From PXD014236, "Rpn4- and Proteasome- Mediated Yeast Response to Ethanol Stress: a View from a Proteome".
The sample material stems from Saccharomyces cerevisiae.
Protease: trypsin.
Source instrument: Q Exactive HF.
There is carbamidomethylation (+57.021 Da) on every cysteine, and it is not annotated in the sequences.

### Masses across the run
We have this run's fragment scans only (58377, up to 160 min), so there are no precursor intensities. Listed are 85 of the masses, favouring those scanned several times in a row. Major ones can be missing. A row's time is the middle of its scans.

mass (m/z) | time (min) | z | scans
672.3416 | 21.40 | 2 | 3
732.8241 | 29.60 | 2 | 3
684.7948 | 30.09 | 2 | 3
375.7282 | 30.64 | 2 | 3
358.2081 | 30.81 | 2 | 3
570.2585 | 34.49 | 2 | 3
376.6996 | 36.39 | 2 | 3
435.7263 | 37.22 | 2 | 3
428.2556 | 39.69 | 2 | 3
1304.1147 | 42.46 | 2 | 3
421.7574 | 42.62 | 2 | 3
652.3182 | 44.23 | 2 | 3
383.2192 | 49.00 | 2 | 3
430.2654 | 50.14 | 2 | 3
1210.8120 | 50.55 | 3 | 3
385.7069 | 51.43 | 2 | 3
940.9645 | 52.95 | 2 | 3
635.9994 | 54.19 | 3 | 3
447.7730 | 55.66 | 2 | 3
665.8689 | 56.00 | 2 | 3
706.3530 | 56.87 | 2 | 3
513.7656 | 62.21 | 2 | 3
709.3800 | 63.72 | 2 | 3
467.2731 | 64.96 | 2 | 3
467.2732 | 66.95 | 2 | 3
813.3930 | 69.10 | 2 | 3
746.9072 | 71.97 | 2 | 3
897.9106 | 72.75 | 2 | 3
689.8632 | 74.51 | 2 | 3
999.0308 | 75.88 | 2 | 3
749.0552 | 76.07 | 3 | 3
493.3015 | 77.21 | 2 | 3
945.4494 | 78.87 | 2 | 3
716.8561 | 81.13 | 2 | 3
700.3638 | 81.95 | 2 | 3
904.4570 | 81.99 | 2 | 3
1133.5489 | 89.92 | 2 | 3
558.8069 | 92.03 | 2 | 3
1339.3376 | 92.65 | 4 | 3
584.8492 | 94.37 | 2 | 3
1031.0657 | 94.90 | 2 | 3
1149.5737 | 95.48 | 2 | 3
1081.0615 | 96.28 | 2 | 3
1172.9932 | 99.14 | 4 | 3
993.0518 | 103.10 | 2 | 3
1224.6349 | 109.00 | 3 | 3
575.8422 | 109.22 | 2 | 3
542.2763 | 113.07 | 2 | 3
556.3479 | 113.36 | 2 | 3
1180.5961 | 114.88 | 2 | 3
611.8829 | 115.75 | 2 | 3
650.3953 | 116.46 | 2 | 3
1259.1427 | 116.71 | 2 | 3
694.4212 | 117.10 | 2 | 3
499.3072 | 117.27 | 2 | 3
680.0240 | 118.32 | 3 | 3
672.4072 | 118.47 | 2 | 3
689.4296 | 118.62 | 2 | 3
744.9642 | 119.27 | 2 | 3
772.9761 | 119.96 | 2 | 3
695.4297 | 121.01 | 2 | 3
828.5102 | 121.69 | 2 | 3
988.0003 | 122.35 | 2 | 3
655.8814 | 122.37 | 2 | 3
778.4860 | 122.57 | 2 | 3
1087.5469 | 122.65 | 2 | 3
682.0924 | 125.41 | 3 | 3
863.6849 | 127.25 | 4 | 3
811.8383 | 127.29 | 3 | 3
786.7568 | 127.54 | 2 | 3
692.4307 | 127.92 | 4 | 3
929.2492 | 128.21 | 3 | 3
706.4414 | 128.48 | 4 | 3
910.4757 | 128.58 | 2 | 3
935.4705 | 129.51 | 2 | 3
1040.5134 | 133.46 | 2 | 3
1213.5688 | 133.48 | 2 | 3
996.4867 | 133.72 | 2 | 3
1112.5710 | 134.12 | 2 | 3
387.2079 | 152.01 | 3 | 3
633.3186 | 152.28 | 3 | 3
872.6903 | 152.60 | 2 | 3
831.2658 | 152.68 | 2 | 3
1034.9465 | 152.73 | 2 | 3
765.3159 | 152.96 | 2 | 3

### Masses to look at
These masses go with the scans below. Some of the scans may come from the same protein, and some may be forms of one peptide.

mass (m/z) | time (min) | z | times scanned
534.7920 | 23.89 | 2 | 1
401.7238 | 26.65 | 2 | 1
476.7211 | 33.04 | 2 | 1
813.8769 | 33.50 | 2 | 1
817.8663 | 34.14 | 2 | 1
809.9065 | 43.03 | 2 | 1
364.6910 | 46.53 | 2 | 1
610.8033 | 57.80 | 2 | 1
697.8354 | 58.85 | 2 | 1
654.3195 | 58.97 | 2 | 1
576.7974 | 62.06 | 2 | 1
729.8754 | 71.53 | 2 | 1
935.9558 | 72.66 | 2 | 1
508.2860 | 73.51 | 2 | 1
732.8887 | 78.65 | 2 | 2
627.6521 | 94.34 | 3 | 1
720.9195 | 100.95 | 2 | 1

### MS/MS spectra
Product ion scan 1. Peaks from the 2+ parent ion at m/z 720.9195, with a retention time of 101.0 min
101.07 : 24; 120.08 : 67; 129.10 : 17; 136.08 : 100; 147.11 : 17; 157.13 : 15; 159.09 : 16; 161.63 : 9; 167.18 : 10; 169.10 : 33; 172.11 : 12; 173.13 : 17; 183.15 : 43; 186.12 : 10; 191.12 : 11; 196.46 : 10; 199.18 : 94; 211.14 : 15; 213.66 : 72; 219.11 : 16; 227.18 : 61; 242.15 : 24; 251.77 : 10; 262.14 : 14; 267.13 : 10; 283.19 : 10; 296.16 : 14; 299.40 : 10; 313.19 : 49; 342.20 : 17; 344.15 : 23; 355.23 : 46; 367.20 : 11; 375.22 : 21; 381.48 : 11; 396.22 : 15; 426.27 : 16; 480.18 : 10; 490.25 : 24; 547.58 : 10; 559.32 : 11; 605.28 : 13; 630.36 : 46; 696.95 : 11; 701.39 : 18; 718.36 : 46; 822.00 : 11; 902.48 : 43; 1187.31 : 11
Peptide: IIQAIALLDDLDK 0.99
From: Nucleolar protein 58 (NOP58, Q12499)
Labelled peaks:
ion	m/z
y1	147.11
y2	262.14
y3	375.22
y4	490.25
y5	605.28
y6	718.36
y8	902.48
b2	227.18
b3	355.23
b4	426.27
y1-H2O	129.10
a2	199.18
internal IQA	313.19
internal LLD	342.20
internal LDD	344.15
Q immonium	101.07

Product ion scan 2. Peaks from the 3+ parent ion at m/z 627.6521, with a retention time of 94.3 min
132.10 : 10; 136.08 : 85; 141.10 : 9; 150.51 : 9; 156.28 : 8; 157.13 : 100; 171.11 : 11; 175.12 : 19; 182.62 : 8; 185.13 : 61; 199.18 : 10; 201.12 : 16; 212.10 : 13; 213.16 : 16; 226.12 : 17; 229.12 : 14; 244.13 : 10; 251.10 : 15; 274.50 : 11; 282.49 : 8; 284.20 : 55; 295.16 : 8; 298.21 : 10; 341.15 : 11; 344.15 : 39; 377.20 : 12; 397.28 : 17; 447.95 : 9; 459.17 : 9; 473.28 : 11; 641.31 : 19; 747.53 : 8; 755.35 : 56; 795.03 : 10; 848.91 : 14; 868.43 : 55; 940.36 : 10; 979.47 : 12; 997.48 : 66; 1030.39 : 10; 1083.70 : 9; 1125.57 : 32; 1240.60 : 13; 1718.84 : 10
Peptide: ALLDDLDKELNTYAMR 0.99
From: Nucleolar protein 58 (NOP58, Q12499)
Labelled peaks:
ion	m/z
y1	175.12
y3	377.20
y5	641.31
y6	755.35
y7	868.43
y8	997.48
y9	1125.57
y10	1240.60
b2	185.13
b3	298.21
y8-H2O	979.47
a2	157.13
internal LD-CO	201.12
internal LD	229.12
internal DK	244.13
internal LDD	344.15
internal DDLD	459.17
Y immonium	136.08

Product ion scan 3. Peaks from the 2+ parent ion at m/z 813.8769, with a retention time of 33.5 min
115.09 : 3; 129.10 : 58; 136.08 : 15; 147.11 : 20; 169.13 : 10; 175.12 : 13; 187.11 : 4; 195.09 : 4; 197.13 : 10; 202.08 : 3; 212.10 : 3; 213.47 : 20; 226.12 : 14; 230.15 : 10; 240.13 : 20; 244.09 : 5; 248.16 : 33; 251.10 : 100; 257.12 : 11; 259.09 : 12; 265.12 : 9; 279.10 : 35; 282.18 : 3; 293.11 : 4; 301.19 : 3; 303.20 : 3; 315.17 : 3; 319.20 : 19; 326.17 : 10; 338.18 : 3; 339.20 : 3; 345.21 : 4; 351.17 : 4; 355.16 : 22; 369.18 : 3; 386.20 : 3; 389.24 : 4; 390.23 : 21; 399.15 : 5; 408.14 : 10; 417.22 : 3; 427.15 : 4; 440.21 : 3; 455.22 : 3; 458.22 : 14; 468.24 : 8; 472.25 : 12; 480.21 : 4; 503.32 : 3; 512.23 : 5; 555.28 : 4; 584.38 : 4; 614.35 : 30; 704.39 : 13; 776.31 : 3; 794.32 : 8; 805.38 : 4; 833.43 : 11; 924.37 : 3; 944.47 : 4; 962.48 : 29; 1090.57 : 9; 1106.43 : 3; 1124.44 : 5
Peptide: DYEEKEESNLAATK 0.99
From: Ubiquitin carboxyl-terminal hydrolase RPN11 (RPN11, P43588)
Labelled peaks:
ion	m/z
y1	147.11
y2	248.16
y3	319.20
y4	390.23
y5	503.32
y7	704.39
y8	833.43
y8²⁺	417.22
y9	962.48
y10	1090.57
b2	279.10
b3	408.14
b6	794.32
b9	1124.44
y1-H2O	129.10
y2-H2O	230.15
y3-H2O	301.19
y9-H2O	944.47
b6-H2O	776.31
b9-H2O	1106.43
a2	251.10
internal SN	202.08
internal EE	259.09
internal YE-CO	265.12
internal YE	293.11
internal SNL	315.17
internal SNLA	386.20
Y immonium	136.08

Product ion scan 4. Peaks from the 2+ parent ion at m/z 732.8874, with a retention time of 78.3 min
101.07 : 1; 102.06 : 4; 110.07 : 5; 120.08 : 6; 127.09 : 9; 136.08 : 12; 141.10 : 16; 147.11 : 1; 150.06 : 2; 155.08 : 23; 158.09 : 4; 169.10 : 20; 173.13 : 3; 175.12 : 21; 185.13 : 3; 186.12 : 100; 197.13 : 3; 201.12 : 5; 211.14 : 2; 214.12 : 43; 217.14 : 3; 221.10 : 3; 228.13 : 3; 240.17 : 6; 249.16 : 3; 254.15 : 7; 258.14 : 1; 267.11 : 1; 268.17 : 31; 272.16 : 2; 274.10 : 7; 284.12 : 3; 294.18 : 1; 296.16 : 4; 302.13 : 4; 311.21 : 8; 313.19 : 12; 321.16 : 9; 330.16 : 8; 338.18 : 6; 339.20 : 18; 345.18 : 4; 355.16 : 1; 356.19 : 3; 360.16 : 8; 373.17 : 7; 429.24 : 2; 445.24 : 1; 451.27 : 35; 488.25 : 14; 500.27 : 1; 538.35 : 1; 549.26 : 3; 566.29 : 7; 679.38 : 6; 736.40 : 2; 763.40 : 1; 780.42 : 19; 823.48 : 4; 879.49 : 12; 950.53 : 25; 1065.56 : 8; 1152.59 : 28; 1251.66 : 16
Peptide: NVVSDAVTLDIYR 0.99
From: Nucleolar protein 58 (NOP58, Q12499)
Labelled peaks:
ion	m/z
y1	175.12
y2	338.18
y3	451.27
y4	566.29
y5	679.38
y6	780.42
y7	879.49
y8	950.53
y9	1065.56
y10	1152.59
y11	1251.66
b2	214.12
b3	313.19
y1-NH3	158.09
y2-NH3	321.16
y4-NH3	549.26
y6-NH3	763.40
b3-NH3	296.16
a2	186.12
internal VT-CO	173.13
internal VT	201.12
internal AVT-H2O	254.15
internal AVT	272.16
internal SDA	274.10
internal VSD-H2O	284.12
internal VSD	302.13
internal TLD	330.16
internal VSDA	373.17
internal VTLD	429.24
Y immonium	136.08

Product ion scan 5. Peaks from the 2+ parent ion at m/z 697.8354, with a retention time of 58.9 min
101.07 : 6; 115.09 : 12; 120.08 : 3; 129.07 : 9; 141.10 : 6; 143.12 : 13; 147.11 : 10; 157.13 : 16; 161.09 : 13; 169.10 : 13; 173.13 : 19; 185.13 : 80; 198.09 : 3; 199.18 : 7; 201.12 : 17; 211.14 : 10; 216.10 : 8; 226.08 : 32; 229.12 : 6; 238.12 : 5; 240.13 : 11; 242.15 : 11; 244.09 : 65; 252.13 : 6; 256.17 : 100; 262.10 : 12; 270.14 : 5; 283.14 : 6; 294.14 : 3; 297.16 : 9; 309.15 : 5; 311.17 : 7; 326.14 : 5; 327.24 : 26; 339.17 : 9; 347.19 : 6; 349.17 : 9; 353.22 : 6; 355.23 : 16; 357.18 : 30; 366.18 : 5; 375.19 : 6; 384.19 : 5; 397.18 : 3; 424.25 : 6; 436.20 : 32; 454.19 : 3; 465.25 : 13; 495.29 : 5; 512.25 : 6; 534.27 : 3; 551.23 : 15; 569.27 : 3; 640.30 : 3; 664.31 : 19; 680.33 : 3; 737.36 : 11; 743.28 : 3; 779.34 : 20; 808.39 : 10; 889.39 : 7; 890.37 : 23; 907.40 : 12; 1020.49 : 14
Peptide: SSSLIQDLDSSDK 0.99
From: Nucleolar protein 58 (NOP58, Q12499)
Labelled peaks:
ion	m/z
y1	147.11
y3	349.17
y4	436.20
y5	551.23
y6	664.31
y7	779.34
y8	907.40
y9	1020.49
b3	262.10
b4	375.19
y8-H2O	889.39
y8-NH3	890.37
b3-H2O	244.09
b4-H2O	357.18
a4	347.19
internal LIQ	355.23
Q immonium	101.07

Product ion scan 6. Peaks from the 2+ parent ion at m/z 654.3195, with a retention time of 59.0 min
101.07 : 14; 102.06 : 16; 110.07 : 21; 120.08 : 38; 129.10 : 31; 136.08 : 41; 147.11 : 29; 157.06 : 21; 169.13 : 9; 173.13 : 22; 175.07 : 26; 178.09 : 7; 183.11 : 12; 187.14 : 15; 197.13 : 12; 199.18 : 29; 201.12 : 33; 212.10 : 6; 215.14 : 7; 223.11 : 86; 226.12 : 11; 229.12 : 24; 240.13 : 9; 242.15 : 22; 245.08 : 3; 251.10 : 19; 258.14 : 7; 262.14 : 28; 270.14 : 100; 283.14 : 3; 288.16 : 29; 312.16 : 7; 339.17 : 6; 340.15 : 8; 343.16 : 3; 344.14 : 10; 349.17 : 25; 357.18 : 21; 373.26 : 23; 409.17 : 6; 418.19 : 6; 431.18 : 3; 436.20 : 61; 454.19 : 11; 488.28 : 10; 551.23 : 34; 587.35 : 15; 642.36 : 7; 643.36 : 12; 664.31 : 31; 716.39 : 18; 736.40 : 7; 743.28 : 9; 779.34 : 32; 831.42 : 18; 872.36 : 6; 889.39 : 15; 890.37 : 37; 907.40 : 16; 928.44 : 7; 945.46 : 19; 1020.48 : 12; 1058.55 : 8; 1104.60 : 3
Relative to scan 5, this peptide measures about 87.03 Da lighter. Recurring here: scan 5's y1, y3, y4, y5, y6, y7, y8 and y9. Moved by the same mass: that scan's b3 to 175.07 (b2 here), b4 to 288.16 (b3 here).
Peptide: SSLIQDLDSSDK 0.99
From: Nucleolar protein 58 (NOP58, Q12499)
Labelled peaks:
ion	m/z
y1	147.11
y2	262.14
y3	349.17
y4	436.20
y5	551.23
y6	664.31
y7	779.34
y8	907.40
y9	1020.48
b2	175.07
b3	288.16
y1-H2O	129.10
y4-H2O	418.19
y8-H2O	889.39
y8-NH3	890.37
b2-H2O	157.06
b3-H2O	270.14
internal SL-CO	173.13
internal SL-H2O	183.11
internal SL	201.12
internal DL	229.12
internal IQ	242.15
internal DLD	344.14
internal IQD	357.18
internal DLDS	431.18
Q immonium	101.07

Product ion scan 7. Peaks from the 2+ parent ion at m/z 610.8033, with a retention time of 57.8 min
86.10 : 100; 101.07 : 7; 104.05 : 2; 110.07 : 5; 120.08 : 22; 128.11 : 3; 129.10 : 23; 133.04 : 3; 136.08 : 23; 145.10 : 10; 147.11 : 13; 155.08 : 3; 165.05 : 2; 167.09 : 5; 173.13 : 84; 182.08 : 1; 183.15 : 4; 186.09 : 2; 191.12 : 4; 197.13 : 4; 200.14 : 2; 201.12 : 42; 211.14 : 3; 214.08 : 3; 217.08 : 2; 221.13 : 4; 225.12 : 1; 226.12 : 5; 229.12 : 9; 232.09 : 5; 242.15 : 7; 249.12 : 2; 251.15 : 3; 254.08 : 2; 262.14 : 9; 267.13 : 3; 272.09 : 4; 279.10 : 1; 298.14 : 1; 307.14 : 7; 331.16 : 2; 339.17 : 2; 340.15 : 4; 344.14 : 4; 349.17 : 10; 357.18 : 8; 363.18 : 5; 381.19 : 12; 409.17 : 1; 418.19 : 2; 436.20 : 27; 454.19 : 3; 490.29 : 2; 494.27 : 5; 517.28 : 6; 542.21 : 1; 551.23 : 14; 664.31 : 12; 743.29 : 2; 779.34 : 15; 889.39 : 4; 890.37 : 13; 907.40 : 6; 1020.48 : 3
Against scan 6, the neutral mass is about 87.03 Da lighter. The peaks in common include scan 6's y2, y3, y4, y5, y6, y7, y8 and y9. Shifted by that mass: scan 6's b3 to 201.12 (b2 here).
Peptide: SLIQDLDSSDK 0.99
From: Nucleolar protein 58 (NOP58, Q12499)
Labelled peaks:
ion	m/z
y1	147.11
y2	262.14
y3	349.17
y4	436.20
y5	551.23
y6	664.31
y7	779.34
y8	907.40
y9	1020.48
b2	201.12
y1-H2O	129.10
y3-H2O	331.16
y4-H2O	418.19
y8-H2O	889.39
y8-NH3	890.37
a2	173.13
internal DL	229.12
internal IQ	242.15
internal DLD	344.14
internal IQD	357.18
L/I immonium	86.10
Q immonium	101.07

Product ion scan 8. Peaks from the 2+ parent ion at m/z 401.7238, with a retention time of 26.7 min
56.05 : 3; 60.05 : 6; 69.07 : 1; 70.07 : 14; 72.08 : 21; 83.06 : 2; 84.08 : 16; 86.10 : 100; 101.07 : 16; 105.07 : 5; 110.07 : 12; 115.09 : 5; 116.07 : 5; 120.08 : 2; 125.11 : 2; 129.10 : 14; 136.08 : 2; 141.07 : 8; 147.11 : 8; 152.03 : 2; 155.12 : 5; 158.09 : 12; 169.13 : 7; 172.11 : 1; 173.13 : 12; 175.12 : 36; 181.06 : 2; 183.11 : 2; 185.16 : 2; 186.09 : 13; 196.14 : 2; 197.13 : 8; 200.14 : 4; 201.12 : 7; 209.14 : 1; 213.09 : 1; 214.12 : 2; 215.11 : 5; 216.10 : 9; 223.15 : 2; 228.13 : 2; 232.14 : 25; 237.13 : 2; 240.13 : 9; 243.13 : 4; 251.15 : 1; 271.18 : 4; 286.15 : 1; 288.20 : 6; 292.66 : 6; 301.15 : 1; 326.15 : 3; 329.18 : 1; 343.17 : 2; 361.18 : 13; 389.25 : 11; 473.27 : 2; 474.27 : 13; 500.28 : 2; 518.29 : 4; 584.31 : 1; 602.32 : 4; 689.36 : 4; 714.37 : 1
Peptide: LSQLEGR 0.99
From: Nucleolar protein 58 (NOP58, Q12499)
Labelled peaks:
ion	m/z
y1	175.12
y2	232.14
y3	361.18
y4	474.27
y5	602.32
y6	689.36
b2	201.12
b3	329.18
y1-NH3	158.09
y2-NH3	215.11
y3-H2O	343.17
y5-H2O	584.31
y5-H2O²⁺	292.66
b2-H2O	183.11
a2	173.13
internal SQ	216.10
internal LE	243.13
S immonium	60.05
L/I immonium	86.10
Q immonium	101.07

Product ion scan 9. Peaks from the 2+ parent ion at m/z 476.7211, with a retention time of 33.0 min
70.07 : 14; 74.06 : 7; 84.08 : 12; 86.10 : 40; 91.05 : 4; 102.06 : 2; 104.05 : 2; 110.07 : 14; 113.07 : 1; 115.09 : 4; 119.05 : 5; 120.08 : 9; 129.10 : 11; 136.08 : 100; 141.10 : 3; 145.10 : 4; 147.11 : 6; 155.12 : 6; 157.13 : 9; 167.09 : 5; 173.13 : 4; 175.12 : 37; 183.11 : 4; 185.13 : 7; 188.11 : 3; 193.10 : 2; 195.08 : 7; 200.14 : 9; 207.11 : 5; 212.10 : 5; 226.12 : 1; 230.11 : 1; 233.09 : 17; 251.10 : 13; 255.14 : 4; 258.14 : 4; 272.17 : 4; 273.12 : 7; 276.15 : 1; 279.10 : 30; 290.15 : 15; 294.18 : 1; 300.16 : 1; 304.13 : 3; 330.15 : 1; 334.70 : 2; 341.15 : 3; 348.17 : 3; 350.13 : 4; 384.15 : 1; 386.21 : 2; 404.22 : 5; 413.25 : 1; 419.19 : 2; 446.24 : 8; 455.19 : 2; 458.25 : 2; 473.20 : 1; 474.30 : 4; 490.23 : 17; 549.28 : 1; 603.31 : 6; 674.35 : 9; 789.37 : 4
Peptide: YDALAEDR 0.99
From: Nucleolar protein 58 (NOP58, Q12499)
Labelled peaks:
ion	m/z
y1	175.12
y2	290.15
y3	419.19
y4	490.23
y5	603.31
y6	674.35
y7	789.37
b2	279.10
b3	350.13
y2-NH3	273.12
y4-NH3	473.20
a2	251.10
internal AL-CO	157.13
internal AL	185.13
internal DAL	300.16
L/I immonium	86.10
E immonium	102.06
Y immonium	136.08

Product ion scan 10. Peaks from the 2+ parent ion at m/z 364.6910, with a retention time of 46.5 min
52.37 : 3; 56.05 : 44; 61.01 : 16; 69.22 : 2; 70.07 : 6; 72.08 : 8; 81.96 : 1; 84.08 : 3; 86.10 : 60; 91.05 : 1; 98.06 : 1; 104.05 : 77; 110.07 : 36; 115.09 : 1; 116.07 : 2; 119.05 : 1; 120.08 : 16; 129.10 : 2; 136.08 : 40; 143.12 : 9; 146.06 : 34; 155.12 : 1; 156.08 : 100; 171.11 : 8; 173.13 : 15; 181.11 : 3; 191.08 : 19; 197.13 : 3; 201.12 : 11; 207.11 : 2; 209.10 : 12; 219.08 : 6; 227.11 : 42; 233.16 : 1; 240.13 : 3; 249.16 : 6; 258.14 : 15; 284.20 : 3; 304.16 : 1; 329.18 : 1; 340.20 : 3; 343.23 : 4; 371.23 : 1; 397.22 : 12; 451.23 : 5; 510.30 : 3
Peptide: MSLGLAH 0.98
From: Nucleolar protein 58 (NOP58, Q12499)
Labelled peaks:
ion	m/z
y1	156.08
y2	227.11
y3	340.20
y4	397.22
y5	510.30
b2	219.08
y2-H2O	209.10
a2	191.08
internal LG-CO	143.12
internal LG	171.11
internal SL-CO	173.13
internal SL	201.12
internal SLG-H2O	240.13
internal SLG	258.14
internal LGL	284.20
internal SLGL	371.23
L/I immonium	86.10
M immonium	104.05
H immonium	110.07

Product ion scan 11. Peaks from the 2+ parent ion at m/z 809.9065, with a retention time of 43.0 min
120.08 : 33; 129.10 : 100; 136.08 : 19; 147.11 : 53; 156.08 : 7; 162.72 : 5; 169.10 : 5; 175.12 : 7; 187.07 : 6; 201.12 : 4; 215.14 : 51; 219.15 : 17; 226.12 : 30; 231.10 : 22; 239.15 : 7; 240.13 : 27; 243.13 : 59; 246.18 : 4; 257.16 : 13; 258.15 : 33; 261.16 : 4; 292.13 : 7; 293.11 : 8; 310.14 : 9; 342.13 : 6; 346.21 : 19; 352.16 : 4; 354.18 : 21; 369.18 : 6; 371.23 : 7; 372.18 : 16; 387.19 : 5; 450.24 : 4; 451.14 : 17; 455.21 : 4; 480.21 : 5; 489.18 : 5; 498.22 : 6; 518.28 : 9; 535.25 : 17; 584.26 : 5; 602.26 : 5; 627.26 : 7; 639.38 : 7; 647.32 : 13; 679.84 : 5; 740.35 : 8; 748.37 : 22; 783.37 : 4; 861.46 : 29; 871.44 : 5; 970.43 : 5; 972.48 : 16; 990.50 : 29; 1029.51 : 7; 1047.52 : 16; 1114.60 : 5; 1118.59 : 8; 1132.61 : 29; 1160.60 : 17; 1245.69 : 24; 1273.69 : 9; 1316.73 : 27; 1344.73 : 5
Peptide: IEEEKELTEEELK 0.99
From: Ubiquitin carboxyl-terminal hydrolase RPN11 (RPN11, P43588)
Labelled peaks:
ion	m/z
y1	147.11
y4	518.28
y5	647.32
y6	748.37
y7	861.46
y8	990.50
y9	1118.59
b2	243.13
b3	372.18
b7	871.44
b8	972.48
y1-H2O	129.10
y3-H2O	371.23
b6-H2O	740.35
a2	215.14
internal EEK-H2O	369.18
internal EEK	387.19
internal TEEE	489.18

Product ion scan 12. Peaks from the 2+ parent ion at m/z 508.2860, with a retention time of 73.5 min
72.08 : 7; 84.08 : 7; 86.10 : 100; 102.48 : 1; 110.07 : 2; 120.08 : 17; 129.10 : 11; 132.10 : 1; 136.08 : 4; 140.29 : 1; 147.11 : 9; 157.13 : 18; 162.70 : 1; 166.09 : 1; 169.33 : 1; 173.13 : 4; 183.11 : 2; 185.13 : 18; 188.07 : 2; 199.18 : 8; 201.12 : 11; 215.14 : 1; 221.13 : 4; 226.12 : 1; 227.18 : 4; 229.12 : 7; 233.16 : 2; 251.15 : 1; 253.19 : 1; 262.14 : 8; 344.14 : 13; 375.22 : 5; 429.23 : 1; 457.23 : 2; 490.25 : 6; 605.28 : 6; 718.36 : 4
Relative to scan 1, the neutral mass is about 425.27 Da lighter. Recurring here: scan 1's y1, y2, y3, y4, y5 and y6.
Peptide: IALLDDLDK 0.99
From: Nucleolar protein 58 (NOP58, Q12499)
Labelled peaks:
ion	m/z
y1	147.11
y2	262.14
y3	375.22
y4	490.25
y5	605.28
y6	718.36
b2	185.13
y1-H2O	129.10
a2	157.13
internal LL-CO	199.18
internal LD-CO	201.12
internal LL	227.18
internal LD	229.12
internal LDD	344.14
internal LLDD	457.23
K-NH3 immonium	84.08
L/I immonium	86.10

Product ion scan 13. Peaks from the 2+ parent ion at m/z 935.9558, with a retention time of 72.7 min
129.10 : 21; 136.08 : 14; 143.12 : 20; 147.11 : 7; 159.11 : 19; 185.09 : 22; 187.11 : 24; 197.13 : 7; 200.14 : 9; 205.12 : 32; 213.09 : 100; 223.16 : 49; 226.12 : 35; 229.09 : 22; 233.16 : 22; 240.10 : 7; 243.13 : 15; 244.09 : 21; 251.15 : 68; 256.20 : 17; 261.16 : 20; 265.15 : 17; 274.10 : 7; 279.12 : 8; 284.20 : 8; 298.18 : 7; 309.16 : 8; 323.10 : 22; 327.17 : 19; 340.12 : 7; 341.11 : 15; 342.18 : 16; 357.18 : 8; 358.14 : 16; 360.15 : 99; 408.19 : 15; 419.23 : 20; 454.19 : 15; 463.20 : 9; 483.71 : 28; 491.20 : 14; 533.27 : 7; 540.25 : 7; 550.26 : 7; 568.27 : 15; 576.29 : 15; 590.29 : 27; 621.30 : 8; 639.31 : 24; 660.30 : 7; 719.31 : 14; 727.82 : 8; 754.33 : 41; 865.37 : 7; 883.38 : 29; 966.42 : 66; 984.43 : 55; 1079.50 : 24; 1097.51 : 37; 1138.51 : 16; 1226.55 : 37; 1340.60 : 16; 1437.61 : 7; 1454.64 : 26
Peptide: HLSETADETLENNIVSV 0.99
From: Ubiquitin carboxyl-terminal hydrolase RPN11 (RPN11, P43588)
Labelled peaks:
ion	m/z
y2	205.12
b2	251.15
b5	568.27
b6	639.31
b7	754.33
b8	883.38
b9	984.43
b10	1097.51
b11	1226.55
b12	1340.60
b13	1454.64
b13²⁺	727.82
y2-H2O	187.11
b5-H2O	550.26
b6-H2O	621.30
b8-H2O	865.37
b9-H2O	966.42
b9-H2O²⁺	483.71
b10-H2O	1079.50
b10-H2O²⁺	540.25
b13-NH3	1437.61
b13-NH3²⁺	719.31
a2	223.16
internal NN	229.09
internal LE	243.13
internal EN	244.09
internal ENN-H2O	340.12
internal NNI	342.18
internal LEN	357.18
internal ENN	358.14

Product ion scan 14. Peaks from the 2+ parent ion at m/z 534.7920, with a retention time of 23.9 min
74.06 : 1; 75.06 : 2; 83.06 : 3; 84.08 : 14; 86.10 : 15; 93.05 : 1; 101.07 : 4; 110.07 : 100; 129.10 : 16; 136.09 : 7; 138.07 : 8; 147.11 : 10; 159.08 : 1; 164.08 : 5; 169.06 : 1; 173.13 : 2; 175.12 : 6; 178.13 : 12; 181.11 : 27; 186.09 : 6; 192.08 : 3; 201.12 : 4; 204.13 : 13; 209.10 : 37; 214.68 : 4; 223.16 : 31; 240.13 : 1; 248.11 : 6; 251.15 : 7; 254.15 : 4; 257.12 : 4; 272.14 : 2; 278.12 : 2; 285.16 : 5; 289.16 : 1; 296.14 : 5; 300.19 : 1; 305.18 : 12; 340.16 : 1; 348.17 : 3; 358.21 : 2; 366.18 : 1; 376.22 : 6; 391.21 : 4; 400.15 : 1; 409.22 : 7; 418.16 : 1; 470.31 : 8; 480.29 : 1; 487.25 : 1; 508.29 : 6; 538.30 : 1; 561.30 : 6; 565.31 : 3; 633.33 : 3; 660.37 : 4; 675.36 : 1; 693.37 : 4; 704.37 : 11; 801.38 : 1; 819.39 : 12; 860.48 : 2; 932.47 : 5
Peptide: HASLVGQATGK 0.99
From: Nucleolar protein 58 (NOP58, Q12499)
Labelled peaks:
ion	m/z
y1	147.11
y2	204.13
y3	305.18
y4	376.22
y6	561.30
y7	660.37
y9	860.48
b2	209.10
b3	296.14
b4	409.22
b5	508.29
b6	565.31
b7	693.37
y1-H2O	129.10
y4-H2O	358.21
y5-NH3	487.25
b3-H2O	278.12
b4-H2O	391.21
b7-H2O	675.36
a2	181.11
a5	480.29
internal AS	159.08
internal SL-CO	173.13
internal GQ	186.09
internal SL	201.12
internal GQA	257.12
internal VGQ	285.16
internal SLV	300.19
T immonium	74.06
K-NH3 immonium	84.08
L/I immonium	86.10
Q immonium	101.07
H immonium	110.07

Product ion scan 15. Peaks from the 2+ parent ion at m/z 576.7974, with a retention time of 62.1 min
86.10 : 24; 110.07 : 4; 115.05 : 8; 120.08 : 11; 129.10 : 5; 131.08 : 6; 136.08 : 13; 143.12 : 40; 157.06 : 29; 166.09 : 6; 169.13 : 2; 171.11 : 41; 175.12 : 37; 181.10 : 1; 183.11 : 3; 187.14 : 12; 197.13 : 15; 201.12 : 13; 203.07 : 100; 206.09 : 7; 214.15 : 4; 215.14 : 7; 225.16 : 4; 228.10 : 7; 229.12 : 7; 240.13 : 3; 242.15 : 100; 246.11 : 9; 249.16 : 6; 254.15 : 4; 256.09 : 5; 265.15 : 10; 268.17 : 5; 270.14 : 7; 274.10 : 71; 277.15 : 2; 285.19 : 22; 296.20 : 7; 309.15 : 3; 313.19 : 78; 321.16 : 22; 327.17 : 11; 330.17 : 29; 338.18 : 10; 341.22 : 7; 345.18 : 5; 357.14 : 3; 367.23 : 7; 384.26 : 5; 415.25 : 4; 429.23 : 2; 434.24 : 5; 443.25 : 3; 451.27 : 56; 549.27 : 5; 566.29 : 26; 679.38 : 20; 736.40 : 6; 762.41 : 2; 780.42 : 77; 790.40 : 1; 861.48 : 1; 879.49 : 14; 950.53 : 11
Against scan 4, the neutral mass is about 312.18 Da lighter. Shared peaks include scan 4's y1, y2, y3, y4, y5, y6, y7 and y8.
Peptide: SDAVTLDIYR 0.99
From: Nucleolar protein 58 (NOP58, Q12499)
Labelled peaks:
ion	m/z
y1	175.12
y2	338.18
y3	451.27
y4	566.29
y5	679.38
y6	780.42
y7	879.49
y8	950.53
b2	203.07
b3	274.10
y2-NH3	321.16
y3-NH3	434.24
y4-NH3	549.27
y6-H2O	762.41
y7-H2O	861.48
b3-H2O	256.09
a3	246.11
internal AV-CO	143.12
internal AV	171.11
internal VT-H2O	183.11
internal TL-CO	187.14
internal TL-H2O	197.13
internal VT	201.12
internal TL	215.14
internal LD	229.12
internal IY-CO	249.16
internal IY	277.15
internal TLD	330.17
internal VTLD	429.23
internal TLDI	443.25
L/I immonium	86.10
Y immonium	136.08

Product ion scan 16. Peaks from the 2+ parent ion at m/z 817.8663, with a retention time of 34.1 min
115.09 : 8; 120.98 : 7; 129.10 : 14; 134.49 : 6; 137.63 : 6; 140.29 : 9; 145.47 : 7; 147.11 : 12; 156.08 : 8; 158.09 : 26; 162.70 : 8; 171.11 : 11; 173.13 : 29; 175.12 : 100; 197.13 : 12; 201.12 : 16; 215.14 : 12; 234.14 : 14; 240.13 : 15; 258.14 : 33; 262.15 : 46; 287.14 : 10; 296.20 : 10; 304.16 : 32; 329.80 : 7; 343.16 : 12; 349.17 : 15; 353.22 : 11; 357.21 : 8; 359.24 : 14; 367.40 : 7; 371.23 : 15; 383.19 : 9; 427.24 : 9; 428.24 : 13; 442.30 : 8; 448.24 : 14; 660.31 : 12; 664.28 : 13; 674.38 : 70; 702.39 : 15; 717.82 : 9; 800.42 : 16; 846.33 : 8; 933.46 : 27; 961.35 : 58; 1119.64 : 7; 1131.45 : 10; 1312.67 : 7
Peptide: AEDRDDSGDIGLESR 0.99
From: Nucleolar protein 58 (NOP58, Q12499)
Labelled peaks:
ion	m/z
y1	175.12
y2	262.15
y6	674.38
y9	933.46
y12²⁺	660.31
y13²⁺	717.82
b8	846.33
b9	961.35
b11	1131.45
y1-NH3	158.09
internal IG	171.11
internal GDIG	343.16

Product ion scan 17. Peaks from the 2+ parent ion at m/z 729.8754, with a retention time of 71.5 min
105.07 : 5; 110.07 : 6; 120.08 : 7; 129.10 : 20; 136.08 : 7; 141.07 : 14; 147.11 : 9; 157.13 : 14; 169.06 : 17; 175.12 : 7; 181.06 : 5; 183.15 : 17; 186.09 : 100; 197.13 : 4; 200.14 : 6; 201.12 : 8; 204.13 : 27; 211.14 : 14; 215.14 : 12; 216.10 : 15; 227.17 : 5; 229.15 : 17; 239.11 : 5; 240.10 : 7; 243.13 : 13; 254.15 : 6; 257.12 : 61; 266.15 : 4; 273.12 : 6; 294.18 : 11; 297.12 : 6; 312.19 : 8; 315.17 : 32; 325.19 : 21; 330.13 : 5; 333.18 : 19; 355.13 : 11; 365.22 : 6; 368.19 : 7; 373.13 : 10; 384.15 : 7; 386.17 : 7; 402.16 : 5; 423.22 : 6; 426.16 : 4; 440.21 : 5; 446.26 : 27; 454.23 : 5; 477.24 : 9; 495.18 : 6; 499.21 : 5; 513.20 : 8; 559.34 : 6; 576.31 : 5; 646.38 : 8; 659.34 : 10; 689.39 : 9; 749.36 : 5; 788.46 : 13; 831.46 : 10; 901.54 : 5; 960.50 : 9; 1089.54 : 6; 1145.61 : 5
Peptide: ANALEEANSIIEGK 0.99
From: Nucleolar protein 58 (NOP58, Q12499)
Labelled peaks:
ion	m/z
y1	147.11
y2	204.13
y3	333.18
y4	446.26
y5	559.34
y6	646.38
y8	831.46
y9	960.50
y10	1089.54
b2	186.09
b3	257.12
y1-H2O	129.10
y3-H2O	315.17
b2-NH3	169.06
b3-H2O	239.11
b3-NH3	240.10
internal SI	201.12
internal LE-CO	215.14
internal II	227.17
internal LE	243.13
internal ANS	273.12
internal EEA	330.13
internal EANS	402.16

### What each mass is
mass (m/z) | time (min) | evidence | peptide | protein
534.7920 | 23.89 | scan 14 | HASLVGQATGK | NOP58
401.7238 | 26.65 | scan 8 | LSQLEGR | NOP58
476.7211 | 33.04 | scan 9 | YDALAEDR | NOP58
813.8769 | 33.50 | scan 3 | DYEEKEESNLAATK | RPN11
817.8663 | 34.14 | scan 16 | AEDRDDSGDIGLESR | NOP58
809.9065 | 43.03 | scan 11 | IEEEKELTEEELK | RPN11
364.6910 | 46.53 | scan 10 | MSLGLAH | NOP58
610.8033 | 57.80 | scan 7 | SLIQDLDSSDK | NOP58
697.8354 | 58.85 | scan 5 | SSSLIQDLDSSDK | NOP58
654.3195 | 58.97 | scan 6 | SSLIQDLDSSDK | NOP58
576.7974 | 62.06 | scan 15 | SDAVTLDIYR | NOP58
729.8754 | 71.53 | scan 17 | ANALEEANSIIEGK | NOP58
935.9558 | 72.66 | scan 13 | HLSETADETLENNIVSV | RPN11
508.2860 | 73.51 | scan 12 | IALLDDLDK | NOP58
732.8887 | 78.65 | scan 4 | NVVSDAVTLDIYR | NOP58
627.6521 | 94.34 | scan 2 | ALLDDLDKELNTYAMR | NOP58
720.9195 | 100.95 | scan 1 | IIQAIALLDDLDK | NOP58

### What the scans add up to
- Scans 1, 2, 4, 5, 6, 7, 8, 9, 10, 12, 14, 15, 16 and 17: 14 peptides of Nucleolar protein 58 (NOP58, Q12499). These scans cover residues 25-37, 54-67, 106-118, 139-145, 163-183, 344-354, 373-391 and 398-404 of its 511 residues.
- Scans 3, 11 and 13: 3 peptides of Ubiquitin carboxyl-terminal hydrolase RPN11 (RPN11, P43588). These scans cover residues 229-242, 255-267 and 279-295 of its 306 residues.